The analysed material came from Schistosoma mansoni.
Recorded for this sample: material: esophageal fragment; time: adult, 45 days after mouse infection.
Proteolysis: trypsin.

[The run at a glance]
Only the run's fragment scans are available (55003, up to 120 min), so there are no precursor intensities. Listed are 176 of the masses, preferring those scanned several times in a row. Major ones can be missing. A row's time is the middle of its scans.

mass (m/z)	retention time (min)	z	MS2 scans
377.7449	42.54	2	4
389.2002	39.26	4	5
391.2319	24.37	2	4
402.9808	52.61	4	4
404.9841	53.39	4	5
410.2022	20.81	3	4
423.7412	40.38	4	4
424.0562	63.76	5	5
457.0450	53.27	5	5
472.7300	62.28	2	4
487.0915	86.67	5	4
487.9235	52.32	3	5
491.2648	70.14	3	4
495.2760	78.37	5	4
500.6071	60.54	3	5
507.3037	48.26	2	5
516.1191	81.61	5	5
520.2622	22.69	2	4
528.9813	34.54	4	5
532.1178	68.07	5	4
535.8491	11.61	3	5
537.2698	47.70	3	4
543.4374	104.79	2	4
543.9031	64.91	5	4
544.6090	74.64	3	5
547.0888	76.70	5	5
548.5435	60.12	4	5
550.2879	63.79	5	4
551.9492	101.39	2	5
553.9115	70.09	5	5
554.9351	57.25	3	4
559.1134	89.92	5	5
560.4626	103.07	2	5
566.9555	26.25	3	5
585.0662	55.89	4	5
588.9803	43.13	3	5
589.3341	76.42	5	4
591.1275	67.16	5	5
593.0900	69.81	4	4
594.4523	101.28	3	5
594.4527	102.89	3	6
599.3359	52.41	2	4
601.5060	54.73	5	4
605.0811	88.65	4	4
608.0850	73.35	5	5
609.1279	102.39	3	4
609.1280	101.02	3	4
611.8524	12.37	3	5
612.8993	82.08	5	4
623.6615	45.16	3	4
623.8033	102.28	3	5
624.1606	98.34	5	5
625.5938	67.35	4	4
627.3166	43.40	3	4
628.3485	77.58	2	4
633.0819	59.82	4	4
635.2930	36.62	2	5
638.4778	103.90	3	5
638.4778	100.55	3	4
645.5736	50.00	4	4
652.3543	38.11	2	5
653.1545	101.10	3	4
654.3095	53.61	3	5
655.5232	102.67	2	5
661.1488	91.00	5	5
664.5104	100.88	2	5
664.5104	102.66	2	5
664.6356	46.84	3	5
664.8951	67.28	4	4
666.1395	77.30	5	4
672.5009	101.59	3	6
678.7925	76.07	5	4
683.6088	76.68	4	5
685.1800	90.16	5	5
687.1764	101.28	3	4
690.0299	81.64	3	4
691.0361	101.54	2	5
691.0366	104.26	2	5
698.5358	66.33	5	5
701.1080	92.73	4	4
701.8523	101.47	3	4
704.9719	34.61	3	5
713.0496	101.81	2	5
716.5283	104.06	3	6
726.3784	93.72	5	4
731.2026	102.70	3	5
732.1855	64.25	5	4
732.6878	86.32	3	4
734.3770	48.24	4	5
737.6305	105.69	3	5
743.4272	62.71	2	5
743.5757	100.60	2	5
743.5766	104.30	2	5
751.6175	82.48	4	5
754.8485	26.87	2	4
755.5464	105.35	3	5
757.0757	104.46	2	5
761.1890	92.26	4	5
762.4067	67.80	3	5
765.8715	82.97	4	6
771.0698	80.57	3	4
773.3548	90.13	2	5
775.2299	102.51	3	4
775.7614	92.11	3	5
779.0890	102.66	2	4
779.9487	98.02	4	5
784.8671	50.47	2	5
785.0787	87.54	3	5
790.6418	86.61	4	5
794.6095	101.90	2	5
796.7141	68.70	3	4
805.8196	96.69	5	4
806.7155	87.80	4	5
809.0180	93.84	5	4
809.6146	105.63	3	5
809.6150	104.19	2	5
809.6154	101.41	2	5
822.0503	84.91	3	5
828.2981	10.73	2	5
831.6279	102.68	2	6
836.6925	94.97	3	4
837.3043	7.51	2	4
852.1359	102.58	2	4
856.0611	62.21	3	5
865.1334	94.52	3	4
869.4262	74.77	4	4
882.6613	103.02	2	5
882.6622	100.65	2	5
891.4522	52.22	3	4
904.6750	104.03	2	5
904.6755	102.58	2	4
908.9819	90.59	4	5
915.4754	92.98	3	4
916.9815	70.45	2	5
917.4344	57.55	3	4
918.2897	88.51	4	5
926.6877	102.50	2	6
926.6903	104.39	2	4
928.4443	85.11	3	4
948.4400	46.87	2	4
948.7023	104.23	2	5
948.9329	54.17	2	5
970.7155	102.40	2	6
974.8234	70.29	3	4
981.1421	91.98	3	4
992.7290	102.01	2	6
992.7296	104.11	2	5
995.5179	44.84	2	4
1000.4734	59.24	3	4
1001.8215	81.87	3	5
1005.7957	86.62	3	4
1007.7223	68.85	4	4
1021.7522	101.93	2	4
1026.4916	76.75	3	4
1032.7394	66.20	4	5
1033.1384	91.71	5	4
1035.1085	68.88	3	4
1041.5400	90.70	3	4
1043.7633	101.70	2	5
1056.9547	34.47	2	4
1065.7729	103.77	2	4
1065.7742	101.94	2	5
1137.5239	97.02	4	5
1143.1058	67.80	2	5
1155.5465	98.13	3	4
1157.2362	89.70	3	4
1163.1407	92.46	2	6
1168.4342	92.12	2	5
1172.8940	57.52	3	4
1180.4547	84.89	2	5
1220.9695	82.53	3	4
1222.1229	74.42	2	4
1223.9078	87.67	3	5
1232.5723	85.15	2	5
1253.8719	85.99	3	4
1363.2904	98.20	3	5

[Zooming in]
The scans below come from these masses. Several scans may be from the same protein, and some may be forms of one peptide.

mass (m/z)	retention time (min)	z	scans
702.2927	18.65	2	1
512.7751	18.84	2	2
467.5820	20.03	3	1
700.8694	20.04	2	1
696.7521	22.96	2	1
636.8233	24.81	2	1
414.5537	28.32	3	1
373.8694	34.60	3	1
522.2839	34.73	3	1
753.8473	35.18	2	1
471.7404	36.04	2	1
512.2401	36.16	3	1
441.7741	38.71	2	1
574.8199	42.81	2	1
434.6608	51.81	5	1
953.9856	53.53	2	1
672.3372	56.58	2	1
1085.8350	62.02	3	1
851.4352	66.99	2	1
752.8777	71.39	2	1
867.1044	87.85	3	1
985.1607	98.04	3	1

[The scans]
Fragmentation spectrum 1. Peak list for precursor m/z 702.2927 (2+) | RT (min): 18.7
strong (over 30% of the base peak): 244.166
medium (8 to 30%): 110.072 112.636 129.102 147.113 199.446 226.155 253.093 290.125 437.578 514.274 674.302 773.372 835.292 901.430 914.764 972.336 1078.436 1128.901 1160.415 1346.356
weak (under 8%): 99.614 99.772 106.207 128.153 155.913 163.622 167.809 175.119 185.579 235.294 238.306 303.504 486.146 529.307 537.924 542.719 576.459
Best match: STHDSDEC[Carbamidomethyl]IDPK
Reliability: favoured
Fragment assignments:
immonium H	110.072
y1-H2O	129.102
y1	147.113
y2-H2O	226.155
y2	244.166
y9	1078.436
b10	1160.415

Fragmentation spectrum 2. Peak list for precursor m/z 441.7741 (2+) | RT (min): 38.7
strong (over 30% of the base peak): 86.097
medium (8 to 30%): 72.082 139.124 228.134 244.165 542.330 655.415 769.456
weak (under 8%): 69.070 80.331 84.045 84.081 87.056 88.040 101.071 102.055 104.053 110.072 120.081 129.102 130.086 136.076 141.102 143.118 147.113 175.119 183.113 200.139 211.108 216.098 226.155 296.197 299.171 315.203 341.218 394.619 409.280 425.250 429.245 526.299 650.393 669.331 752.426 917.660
Best match: INILNAPK
Reliability: secure
Fragment assignments:
immonium K-NH3	84.081
immonium L/I	86.097
immonium N	87.056
y1-H2O	129.102
y1-NH3	130.086
y1	147.113
a2	200.139
b2-NH3	211.108
y2-H2O	226.155
b2	228.134
y2	244.165
int. LNA	299.171
y3	315.203
b3	341.218
y4	429.245
y5	542.330
y6	655.415
y7-NH3	752.426
y7	769.456

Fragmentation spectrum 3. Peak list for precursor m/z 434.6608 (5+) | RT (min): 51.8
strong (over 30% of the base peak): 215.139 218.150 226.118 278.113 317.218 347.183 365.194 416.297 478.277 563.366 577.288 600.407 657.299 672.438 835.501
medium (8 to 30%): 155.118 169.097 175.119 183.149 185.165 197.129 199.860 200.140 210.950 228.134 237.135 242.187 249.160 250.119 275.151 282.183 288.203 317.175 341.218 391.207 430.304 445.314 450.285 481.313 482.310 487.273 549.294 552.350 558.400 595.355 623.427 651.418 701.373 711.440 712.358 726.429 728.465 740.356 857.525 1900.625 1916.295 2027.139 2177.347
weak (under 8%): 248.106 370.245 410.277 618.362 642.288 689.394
Best match: ANKPAIKAAVQELYNIKVAK
Reliability: probable
Fragment assignments:
y2-H2O	200.140
y2	218.150
y3	317.218
y4	445.314
y5	558.400
b6	595.355
b17^3	618.362
y6	672.438
y7	835.501
Further peaks fit a co-eluting peptide: HVQLPQGILGIK (3+, m/z 434.93): b2 237.135, b3 365.194, y4 430.304, b4 478.277, y6 600.407, y7 728.465

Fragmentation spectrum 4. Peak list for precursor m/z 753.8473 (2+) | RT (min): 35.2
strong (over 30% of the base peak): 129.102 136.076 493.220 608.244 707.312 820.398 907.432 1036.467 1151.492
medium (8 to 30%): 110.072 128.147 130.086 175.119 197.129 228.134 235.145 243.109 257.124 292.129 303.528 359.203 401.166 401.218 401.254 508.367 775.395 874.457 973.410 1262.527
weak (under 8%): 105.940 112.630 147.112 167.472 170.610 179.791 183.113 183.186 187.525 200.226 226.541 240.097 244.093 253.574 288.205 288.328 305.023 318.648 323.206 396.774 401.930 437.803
Best match: INQDESLVDC[Carbamidomethyl]ASR
Reliability: secure
Fragment assignments:
y1	175.119
b2	228.134
int. NQ	243.109
int. QD	244.093
y4	493.220
y5	608.244
y6	707.312
y7	820.398
y8	907.432
y9	1036.467
y10	1151.492
y11-NH3	1262.527

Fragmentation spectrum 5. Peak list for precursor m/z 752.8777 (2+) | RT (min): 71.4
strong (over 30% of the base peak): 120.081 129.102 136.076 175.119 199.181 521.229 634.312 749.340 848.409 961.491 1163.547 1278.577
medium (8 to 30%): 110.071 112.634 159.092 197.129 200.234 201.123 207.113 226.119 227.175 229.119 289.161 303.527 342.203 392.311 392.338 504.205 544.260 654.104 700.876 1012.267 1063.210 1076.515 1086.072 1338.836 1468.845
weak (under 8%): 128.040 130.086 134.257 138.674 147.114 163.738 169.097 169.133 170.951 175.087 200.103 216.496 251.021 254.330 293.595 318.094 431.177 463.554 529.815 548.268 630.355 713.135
Best match: LLDSDIVDIWC[Carbamidomethyl]R
Reliability: secure
Fragment assignments:
immonium W	159.092
y1	175.119
a2	199.181
int. LD-CO	201.123
b2	227.175
int. LD	229.119
int. DSD	318.094
b3	342.203
int. LDSD	431.177
y3-NH3	504.205
y3	521.229
b5	544.260
y4	634.312
y5	749.340
y6	848.409
y7	961.491
y8	1076.515
y9	1163.547
y10	1278.577

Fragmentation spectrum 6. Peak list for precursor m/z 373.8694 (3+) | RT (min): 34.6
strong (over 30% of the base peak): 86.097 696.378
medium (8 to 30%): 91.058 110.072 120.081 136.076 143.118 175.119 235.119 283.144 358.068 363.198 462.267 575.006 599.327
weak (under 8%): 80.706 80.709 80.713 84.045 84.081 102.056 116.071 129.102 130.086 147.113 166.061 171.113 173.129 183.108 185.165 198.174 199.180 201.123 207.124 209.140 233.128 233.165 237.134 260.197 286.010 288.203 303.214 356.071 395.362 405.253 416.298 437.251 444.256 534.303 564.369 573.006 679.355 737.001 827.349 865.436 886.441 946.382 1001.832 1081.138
Best match: IFYPHVTSR
Reliability: secure
Fragment assignments:
immonium L/I	86.097
immonium H	110.072
immonium F	120.081
immonium Y	136.076
int. VT-CO	173.129
y1	175.119
int. VT	201.123
int. PH-CO	207.124
int. HV-CO	209.140
a2	233.165
int. PH	235.119
int. HV	237.134
y3	363.198
y4-H2O	444.256
y4	462.267
y5	599.327
y6-NH3	679.355
y6	696.378

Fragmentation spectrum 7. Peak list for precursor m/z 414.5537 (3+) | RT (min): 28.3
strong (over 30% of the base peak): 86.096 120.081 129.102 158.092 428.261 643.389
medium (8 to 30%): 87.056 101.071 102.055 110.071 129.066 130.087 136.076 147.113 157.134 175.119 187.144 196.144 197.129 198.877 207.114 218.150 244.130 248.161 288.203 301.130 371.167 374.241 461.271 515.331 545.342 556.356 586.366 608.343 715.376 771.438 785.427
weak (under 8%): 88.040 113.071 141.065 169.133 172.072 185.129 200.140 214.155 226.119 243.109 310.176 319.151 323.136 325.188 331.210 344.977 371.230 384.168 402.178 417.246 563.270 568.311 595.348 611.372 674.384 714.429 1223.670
Best match: ALGNDPEKELR
Reliability: secure
Fragment assignments:
immonium L/I	86.096
immonium N	87.056
immonium D	88.040
immonium E	102.055
a2	157.134
y1-NH3	158.092
y1	175.119
b2	185.129
a3	214.155
y2	288.203
int. KEL	371.230
y3	417.246
y4	545.342
y5	674.384
y6	771.438
Further peaks fit a co-eluting peptide: QITINDKPVGR (3+, m/z 414.24): y3 331.210, y4 428.261, y5 556.356, y7 785.427

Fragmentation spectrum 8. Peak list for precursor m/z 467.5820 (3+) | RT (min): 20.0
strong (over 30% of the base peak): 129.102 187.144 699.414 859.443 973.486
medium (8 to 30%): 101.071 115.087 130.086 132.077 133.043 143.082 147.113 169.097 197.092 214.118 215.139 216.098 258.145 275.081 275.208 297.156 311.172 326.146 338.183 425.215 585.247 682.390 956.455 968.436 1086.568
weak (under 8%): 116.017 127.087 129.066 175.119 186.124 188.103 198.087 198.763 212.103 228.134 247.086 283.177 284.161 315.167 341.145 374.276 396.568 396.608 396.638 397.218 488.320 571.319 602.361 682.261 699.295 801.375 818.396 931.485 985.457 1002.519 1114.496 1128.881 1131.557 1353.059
Best match: VNTLNC[Carbamidomethyl]PNNVKK
Reliability: secure
Fragment assignments:
y1-H2O	129.102
y1-NH3	130.086
immonium C(cam)	133.043
y1	147.113
a2	186.124
int. TL-CO	187.144
int. NT-CO	188.103
b2-NH3	197.092
int. NT-H2O	198.087
int. PN	212.103
b2	214.118
int. TL	215.139
int. NT	216.098
int. LN	228.134
int. NC[Carbamidomethyl]-CO	247.086
int. NC[Carbamidomethyl]	275.081
y2	275.208
b3-H2O	297.156
b3	315.167
int. PNN	326.146
y3	374.276
int. PNNV	425.215
y4	488.320
y5	602.361
y6-NH3	682.390
y6	699.414
y7	859.443
y8-NH3	956.455
y8	973.486
y9	1086.568

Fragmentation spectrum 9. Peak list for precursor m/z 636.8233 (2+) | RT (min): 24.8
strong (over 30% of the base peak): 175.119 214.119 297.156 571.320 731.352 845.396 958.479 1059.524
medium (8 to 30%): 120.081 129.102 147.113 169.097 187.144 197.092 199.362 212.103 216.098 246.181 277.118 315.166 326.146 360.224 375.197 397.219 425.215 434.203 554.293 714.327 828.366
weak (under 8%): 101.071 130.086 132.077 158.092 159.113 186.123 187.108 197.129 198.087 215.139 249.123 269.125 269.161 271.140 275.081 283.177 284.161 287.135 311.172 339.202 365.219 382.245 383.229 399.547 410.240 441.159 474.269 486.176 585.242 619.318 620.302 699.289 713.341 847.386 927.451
Relative to scan 8, the neutral mass is about 128.09 Da lighter. Shared peaks include that scan's b2, b3 and y1. Shifted by that mass: that scan's y3 to 246.181 (y2 here), y4 to 360.224 (y3 here), y5 to 474.269 (y4 here), y6 to 571.320 (y5 here), y7 to 731.352 (y6 here).
Best match: VNTLNC[Carbamidomethyl]PNNVK
Reliability: secure
Fragment assignments:
y1-H2O	129.102
y1-NH3	130.086
y1	147.113
a2	186.123
int. TL-CO	187.144
b2-NH3	197.092
int. TL-H2O	197.129
int. NT-H2O	198.087
int. PN	212.103
b2	214.119
int. TL	215.139
int. NT	216.098
y2	246.181
int. NC[Carbamidomethyl]	275.081
b3-H2O	297.156
b3	315.166
int. PNN	326.146
y3	360.224
b4-H2O	410.240
int. PNNV	425.215
y4	474.269
int. NC[Carbamidomethyl]PN	486.176
y5-NH3	554.293
y5	571.320
y6-NH3	714.327
y6	731.352
y7-NH3	828.366
y7	845.396
y8	958.479
y9	1059.524

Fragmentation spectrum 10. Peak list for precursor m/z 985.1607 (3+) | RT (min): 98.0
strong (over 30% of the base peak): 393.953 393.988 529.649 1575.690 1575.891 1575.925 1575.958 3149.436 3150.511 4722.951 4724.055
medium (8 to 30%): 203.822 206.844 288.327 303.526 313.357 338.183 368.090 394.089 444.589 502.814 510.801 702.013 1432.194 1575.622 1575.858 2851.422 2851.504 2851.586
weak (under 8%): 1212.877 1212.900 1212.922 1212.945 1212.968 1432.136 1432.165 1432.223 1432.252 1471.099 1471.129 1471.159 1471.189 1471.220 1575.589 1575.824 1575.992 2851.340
Best match: none found

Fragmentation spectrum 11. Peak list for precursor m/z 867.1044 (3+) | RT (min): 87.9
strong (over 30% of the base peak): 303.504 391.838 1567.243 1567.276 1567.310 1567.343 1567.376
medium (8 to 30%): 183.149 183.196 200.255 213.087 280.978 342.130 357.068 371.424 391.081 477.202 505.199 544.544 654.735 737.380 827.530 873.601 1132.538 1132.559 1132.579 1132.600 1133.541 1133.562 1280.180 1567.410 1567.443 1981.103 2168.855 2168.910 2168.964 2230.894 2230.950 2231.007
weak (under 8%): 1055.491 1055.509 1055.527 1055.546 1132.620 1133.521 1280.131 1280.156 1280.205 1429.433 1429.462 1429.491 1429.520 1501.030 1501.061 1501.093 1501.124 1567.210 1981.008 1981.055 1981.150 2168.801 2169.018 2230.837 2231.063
Best match: [Gln->pyro-Glu]-QTEYLPPLSINDLPLSLEC[Carbamidomethyl]GQTK
Reliability: uncertain
Fragment assignments:
b2	213.087
b3	342.130
b4	505.199
y10	1132.559

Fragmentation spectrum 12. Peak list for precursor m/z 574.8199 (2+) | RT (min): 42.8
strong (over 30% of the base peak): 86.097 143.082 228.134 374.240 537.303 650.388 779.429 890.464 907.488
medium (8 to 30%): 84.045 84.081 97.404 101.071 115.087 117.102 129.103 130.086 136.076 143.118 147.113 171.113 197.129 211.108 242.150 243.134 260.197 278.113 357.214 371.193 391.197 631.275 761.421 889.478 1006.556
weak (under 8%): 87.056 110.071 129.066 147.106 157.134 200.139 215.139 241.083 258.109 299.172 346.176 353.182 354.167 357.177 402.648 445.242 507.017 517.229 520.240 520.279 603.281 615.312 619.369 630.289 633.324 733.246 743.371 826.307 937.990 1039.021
Best match: AAVQELYNIK
Reliability: secure
Fragment assignments:
immonium E-H2O	84.045
immonium K-NH3	84.081
immonium L/I	86.097
immonium N	87.056
immonium Q	101.071
a2	115.087
y1-H2O	129.103
y1-NH3	130.086
immonium Y	136.076
b2	143.082
int. AV-CO	143.118
y1	147.113
int. AV	171.113
int. VQ-CO	200.139
int. EL-CO	215.139
int. VQ	228.134
b3	242.150
int. EL	243.134
int. QE	258.109
y2	260.197
int. YN	278.113
int. AVQ	299.172
b4-NH3	353.182
int. VQE	357.177
y3-NH3	357.214
int. QEL	371.193
y3	374.240
int. LYN	391.197
y7-H2O^2	445.242
int. ELYN	520.240
y4-NH3	520.279
y4	537.303
y5	650.388
y6-H2O	761.421
y6	779.429
y7-H2O	889.478
y7-NH3	890.464
y7	907.488
y8	1006.556

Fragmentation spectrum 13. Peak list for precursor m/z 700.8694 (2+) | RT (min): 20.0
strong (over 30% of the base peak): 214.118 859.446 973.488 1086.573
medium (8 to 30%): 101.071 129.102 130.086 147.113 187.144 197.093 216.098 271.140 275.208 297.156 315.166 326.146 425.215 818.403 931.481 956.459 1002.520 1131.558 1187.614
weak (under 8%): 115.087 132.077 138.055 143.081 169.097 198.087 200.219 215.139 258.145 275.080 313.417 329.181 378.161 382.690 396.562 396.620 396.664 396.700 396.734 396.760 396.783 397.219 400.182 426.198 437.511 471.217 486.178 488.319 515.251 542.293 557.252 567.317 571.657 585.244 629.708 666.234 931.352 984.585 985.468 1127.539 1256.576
Same neutral mass as scan 8, at another charge and at about the same time. The peaks in common include scan 8's b2, b3, y1, y2, y4, y7, y8 and y9.
Best match: VNTLNC[Carbamidomethyl]PNNVKK
Reliability: secure
Fragment assignments:
y1-H2O	129.102
y1-NH3	130.086
y1	147.113
int. TL-CO	187.144
b2-NH3	197.093
int. NT-H2O	198.087
b2	214.118
int. TL	215.139
int. NT	216.098
int. NC[Carbamidomethyl]	275.080
y2	275.208
b3-H2O	297.156
b3	315.166
int. PNN	326.146
int. NTL	329.181
int. PNNV	425.215
int. NC[Carbamidomethyl]PN	486.178
y4	488.319
b5	542.293
y7	859.446
y8-NH3	956.459
y8	973.488
y9	1086.573
y10	1187.614

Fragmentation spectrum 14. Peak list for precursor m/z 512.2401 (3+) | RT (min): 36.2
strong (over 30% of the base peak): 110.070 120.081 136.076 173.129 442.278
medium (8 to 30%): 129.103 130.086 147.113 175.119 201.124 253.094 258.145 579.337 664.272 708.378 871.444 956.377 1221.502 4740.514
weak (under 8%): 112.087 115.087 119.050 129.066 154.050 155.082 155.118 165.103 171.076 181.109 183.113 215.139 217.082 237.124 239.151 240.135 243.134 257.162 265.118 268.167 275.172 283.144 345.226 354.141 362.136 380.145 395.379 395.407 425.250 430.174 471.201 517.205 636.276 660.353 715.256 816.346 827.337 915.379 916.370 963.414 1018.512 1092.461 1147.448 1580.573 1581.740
Best match: HDTYFYEHPGLR
Reliability: secure
Fragment assignments:
immonium H	110.070
immonium R-NH3	112.087
immonium F	120.081
immonium Y	136.076
int. PG	155.082
y1	175.119
int. DT	217.082
int. TY-CO	237.124
b2	253.094
int. TY	265.118
int. PGL	268.167
y3	345.226
b3	354.141
int. DTY-H2O	362.136
int. DTY	380.145
y4-NH3	425.250
int. YEH	430.174
y4	442.278
b4	517.205
y5	579.337
a5	636.276
b5	664.272
y6	708.378
b6	827.337
y7	871.444
b7	956.377
y8	1018.512

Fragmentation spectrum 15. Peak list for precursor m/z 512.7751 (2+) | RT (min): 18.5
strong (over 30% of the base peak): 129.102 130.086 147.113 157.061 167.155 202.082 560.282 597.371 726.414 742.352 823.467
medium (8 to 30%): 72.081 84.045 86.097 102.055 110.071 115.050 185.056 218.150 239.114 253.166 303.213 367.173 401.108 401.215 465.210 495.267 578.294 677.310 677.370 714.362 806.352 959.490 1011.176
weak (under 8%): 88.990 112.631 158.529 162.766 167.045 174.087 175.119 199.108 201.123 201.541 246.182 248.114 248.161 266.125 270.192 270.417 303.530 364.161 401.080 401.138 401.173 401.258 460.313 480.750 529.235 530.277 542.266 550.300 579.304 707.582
Best match: SNPEHTIVK
Reliability: secure
Fragment assignments:
immonium V	72.081
immonium E-H2O	84.045
immonium L/I	86.097
immonium E	102.055
immonium H	110.071
y1-H2O	129.102
y1-NH3	130.086
y1	147.113
a2	174.087
b2-NH3	185.056
b2	202.082
y2	246.182
int. PEH	364.161
y4	460.313
int. PEHT	465.210
int. PEHTI	578.294
y5	597.371
y6	726.414
y7	823.467

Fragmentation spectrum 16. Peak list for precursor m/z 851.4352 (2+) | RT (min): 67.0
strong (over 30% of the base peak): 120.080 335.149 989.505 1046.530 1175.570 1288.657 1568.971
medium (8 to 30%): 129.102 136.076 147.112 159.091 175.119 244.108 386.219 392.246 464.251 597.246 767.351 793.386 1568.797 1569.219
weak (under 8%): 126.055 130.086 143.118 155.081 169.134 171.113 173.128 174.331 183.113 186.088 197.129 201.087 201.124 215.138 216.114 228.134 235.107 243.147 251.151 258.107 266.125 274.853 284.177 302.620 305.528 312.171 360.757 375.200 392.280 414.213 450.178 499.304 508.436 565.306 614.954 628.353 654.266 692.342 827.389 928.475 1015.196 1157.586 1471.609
Best match: GIGWLEGPVTMSVAER
Reliability: secure
Fragment assignments:
a2	143.118
int. GP	155.081
immonium W	159.091
int. PV-CO	169.134
b2	171.113
int. VT-CO	173.128
y1	175.119
int. VT-H2O	183.113
int. PV	197.129
int. AE	201.087
int. VT	201.124
int. GW-CO	216.114
b3	228.134
int. GW	244.108
y3	375.200
a4	386.219
b4	414.213
y6	692.342
y7	793.386
y9	989.505
y10	1046.530
y11	1175.570
y12	1288.657

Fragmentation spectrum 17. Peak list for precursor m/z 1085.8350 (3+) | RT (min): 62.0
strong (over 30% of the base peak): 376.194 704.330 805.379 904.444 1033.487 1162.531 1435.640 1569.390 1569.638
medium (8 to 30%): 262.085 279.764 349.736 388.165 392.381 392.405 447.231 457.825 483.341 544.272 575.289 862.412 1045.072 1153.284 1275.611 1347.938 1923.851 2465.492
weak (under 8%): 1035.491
Best match: GTDSSTVQNTELVTC[Carbamidomethyl]NLC[Carbamidomethyl]LEEVTEQASNR
Reliability: probable
Fragment assignments:
int. TC[Carbamidomethyl]	262.085
y3	376.194
int. C[Carbamidomethyl]NL	388.165
y4	447.231
y5	575.289
y6	704.330
y7	805.379
y8	904.444
y9	1033.487
y10	1162.531
y11	1275.611
y12	1435.640
y16	1923.851

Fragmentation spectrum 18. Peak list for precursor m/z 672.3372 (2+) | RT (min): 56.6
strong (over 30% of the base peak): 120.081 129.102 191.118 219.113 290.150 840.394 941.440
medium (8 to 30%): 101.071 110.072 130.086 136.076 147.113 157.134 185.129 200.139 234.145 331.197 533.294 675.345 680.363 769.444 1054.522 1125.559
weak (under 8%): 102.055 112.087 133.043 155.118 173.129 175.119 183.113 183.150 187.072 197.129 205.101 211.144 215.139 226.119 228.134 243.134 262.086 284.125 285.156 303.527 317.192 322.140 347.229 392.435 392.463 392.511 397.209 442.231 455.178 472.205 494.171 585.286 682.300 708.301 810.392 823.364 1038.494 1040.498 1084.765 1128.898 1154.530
Best match: FAAITC[Carbamidomethyl]FGELSK
Reliability: secure
Fragment assignments:
immonium E	102.055
immonium F	120.081
y1-H2O	129.102
y1-NH3	130.086
immonium C(cam)	133.043
y1	147.113
int. AI-CO	157.134
int. AI	185.129
int. GE	187.072
a2	191.118
int. IT-H2O	197.129
int. IT	215.139
b2	219.113
y2	234.145
int. EL	243.134
int. TC[Carbamidomethyl]	262.086
b3	290.150
y3	347.229
int. C[Carbamidomethyl]FGE	494.171
y5	533.294
y6	680.363
y7-NH3	823.364
y7	840.394
y8	941.440
y9	1054.522
y10	1125.559

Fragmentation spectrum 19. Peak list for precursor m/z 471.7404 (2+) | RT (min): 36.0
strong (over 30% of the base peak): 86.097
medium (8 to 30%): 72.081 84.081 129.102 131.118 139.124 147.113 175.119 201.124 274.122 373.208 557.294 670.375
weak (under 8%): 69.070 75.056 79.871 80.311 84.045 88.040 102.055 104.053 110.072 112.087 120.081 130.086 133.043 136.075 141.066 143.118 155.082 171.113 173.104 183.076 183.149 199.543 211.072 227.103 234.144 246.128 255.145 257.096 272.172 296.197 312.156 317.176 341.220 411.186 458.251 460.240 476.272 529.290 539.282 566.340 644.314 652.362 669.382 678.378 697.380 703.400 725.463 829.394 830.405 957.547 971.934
Best match: LGQDAWPR
Reliability: probable
Fragment assignments:
immonium Q-NH3	84.045
immonium L/I	86.097
immonium D	88.040
immonium R-NH3	112.087
a2	143.118
b2	171.113
y1	175.119
y2-NH3	255.145
y2	272.172
y3	458.251
y4	529.290
y5	644.314
y7	829.394

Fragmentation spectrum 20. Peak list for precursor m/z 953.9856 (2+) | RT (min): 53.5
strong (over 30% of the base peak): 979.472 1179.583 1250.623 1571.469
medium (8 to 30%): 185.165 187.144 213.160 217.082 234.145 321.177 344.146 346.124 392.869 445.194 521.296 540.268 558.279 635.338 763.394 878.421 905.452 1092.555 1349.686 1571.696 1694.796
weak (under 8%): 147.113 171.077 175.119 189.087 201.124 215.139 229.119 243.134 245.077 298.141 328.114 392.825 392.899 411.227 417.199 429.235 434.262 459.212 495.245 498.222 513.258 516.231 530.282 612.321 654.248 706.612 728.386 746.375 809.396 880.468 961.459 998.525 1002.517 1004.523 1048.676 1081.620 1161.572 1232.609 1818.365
Best match: LVTDEVASLTDQNSLSSK
Reliability: secure
Fragment assignments:
y1	147.113
a2	185.165
int. LT-CO	187.144
int. TD-CO	189.087
int. VT	201.124
b2	213.160
int. LT	215.139
int. TD	217.082
int. EV	229.119
y2	234.145
int. DE	245.077
y3	321.177
int. TDE-H2O	328.114
int. DEV	344.146
int. TDE	346.124
b4-H2O	411.227
int. SLTD	417.199
b4	429.235
y4	434.262
int. VTDE	445.194
y5	521.296
a5	530.282
b5-H2O	540.268
b5	558.279
y6	635.338
b7	728.386
y7-NH3	746.375
y7	763.394
y8	878.421
y9-H2O	961.459
y9	979.472
y10	1092.555
y11-H2O	1161.572
y11	1179.583
y12-H2O	1232.609
y12	1250.623
y13	1349.686
y16	1694.796

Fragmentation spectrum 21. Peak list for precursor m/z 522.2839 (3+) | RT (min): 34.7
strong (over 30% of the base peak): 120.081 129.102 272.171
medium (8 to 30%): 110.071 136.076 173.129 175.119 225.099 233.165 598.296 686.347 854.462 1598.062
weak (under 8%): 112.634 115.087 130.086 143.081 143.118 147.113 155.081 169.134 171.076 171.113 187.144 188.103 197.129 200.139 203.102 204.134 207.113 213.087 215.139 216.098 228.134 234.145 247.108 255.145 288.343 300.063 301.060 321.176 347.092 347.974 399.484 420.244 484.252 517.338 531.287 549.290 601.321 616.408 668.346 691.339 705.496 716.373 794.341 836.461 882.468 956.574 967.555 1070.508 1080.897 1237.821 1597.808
Best match: IGPVKEETLNPDPR
Reliability: secure
Fragment assignments:
a2	143.118
b2	171.113
y1	175.119
y2-NH3	255.145
y2	272.171
y4	484.252
y5	598.296
b8	854.462
b9	967.555
y9	1070.508

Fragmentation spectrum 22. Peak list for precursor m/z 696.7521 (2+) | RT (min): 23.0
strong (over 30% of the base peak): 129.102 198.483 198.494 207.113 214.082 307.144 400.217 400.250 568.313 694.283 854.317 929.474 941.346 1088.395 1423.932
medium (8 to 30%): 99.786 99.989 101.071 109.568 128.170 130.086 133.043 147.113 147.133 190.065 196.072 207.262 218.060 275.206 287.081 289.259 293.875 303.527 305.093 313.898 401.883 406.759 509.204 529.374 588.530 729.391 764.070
Best match: GC[Carbamidomethyl]SFSC[Carbamidomethyl]NASDC[Carbamidomethyl]K
Reliability: secure
Fragment assignments:
y1-H2O	129.102
y1-NH3	130.086
immonium C(cam)	133.043
y1	147.113
a2	190.065
b2	218.060
b3-H2O	287.081
b3	305.093
y2	307.144
y4	509.204
y6	694.283
y7	854.317
y8	941.346

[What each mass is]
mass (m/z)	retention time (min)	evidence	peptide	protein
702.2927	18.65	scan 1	STHDSDEC[Carbamidomethyl]IDPK (uncertain)	Putative immunoglobulin domain superfamily (Sensory guidance protein) (A0A3Q0KT09), if the peptide is right
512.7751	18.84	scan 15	SNPEHTIVK	Putative immunoglobulin domain superfamily (Sensory guidance protein) (A0A3Q0KT09)
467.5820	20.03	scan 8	VNTLNC[Carbamidomethyl]PNNVKK	Putative 60s ribosomal protein L23a (G4V6P4)
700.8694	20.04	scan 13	VNTLNC[Carbamidomethyl]PNNVKK	Putative 60s ribosomal protein L23a (G4V6P4)
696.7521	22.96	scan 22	GC[Carbamidomethyl]SFSC[Carbamidomethyl]NASDC[Carbamidomethyl]K	E3 ubiquitin-protein ligase (A0A5K4FDD6)
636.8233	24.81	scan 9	VNTLNC[Carbamidomethyl]PNNVK	Putative 60s ribosomal protein L23a (G4V6P4)
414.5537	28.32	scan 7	ALGNDPEKELR	Putative immunoglobulin domain superfamily (Sensory guidance protein) (A0A3Q0KT09)
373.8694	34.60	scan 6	IFYPHVTSR	Putative immunoglobulin domain superfamily (Sensory guidance protein) (A0A3Q0KT09)
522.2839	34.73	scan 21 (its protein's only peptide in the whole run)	IGPVKEETLNPDPR	procollagen-proline 4-dioxygenase (G4VTC9) (rests on one peptide)
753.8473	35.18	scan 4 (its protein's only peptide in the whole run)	INQDESLVDC[Carbamidomethyl]ASR	mRNA-decapping enzyme 2 (A0A3Q0KBW7) (rests on one peptide)
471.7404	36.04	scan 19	LGQDAWPR	E3 ubiquitin-protein ligase (A0A5K4FDD6)
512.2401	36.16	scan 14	HDTYFYEHPGLR	Putative immunoglobulin domain superfamily (Sensory guidance protein) (A0A3Q0KT09)
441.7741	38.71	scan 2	INILNAPK	Putative immunoglobulin domain superfamily (Sensory guidance protein) (A0A3Q0KT09)
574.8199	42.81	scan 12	AAVQELYNIK	Putative 60s ribosomal protein L23a (G4V6P4)
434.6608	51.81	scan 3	ANKPAIKAAVQELYNIKVAK	Putative 60s ribosomal protein L23a (G4V6P4)
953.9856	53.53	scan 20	LVTDEVASLTDQNSLSSK	Charged multivesicular body protein 7 (A0A3Q0KED2)
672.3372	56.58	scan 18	FAAITC[Carbamidomethyl]FGELSK	Translational activator gcn1-related (A0A3Q0KMA0)
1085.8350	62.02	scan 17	GTDSSTVQNTELVTC[Carbamidomethyl]NLC[Carbamidomethyl]LEEVTEQASNR	E3 ubiquitin-protein ligase (A0A5K4FDD6)
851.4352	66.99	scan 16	GIGWLEGPVTMSVAER	E3 ubiquitin-protein ligase (A0A5K4FDD6)
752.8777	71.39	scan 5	LLDSDIVDIWC[Carbamidomethyl]R	Translational activator gcn1-related (A0A3Q0KMA0)
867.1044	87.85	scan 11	[Gln->pyro-Glu]-QTEYLPPLSINDLPLSLEC[Carbamidomethyl]GQTK (uncertain)	Putative immunoglobulin domain superfamily (Sensory guidance protein) (A0A3Q0KT09), if the peptide is right
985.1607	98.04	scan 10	unknown	-

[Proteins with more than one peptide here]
- Scans 2, 6, 7, 14 and 15: 5 peptides of Putative immunoglobulin domain superfamily (Sensory guidance protein) (A0A3Q0KT09). These scans cover residues 35-46, 346-354, 527-534, 620-628 and 715-725 of its 806 residues. Scans 1 and 11 may belong here too.
- Scans 3, 8, 9, 12 and 13: 4 peptides of Putative 60s ribosomal protein L23a (G4V6P4). These scans cover residues 145-176 of its 197 residues.
- Scans 5 and 18: 2 peptides of Translational activator gcn1-related (A0A3Q0KMA0). These scans cover residues 111-122 and 335-346 of its 3310 residues.
- Scans 16, 17, 19 and 22: 4 peptides of E3 ubiquitin-protein ligase (A0A5K4FDD6). These scans cover residues 317-324, 1540-1568, 1585-1600 and 2372-2383 of its 2978 residues.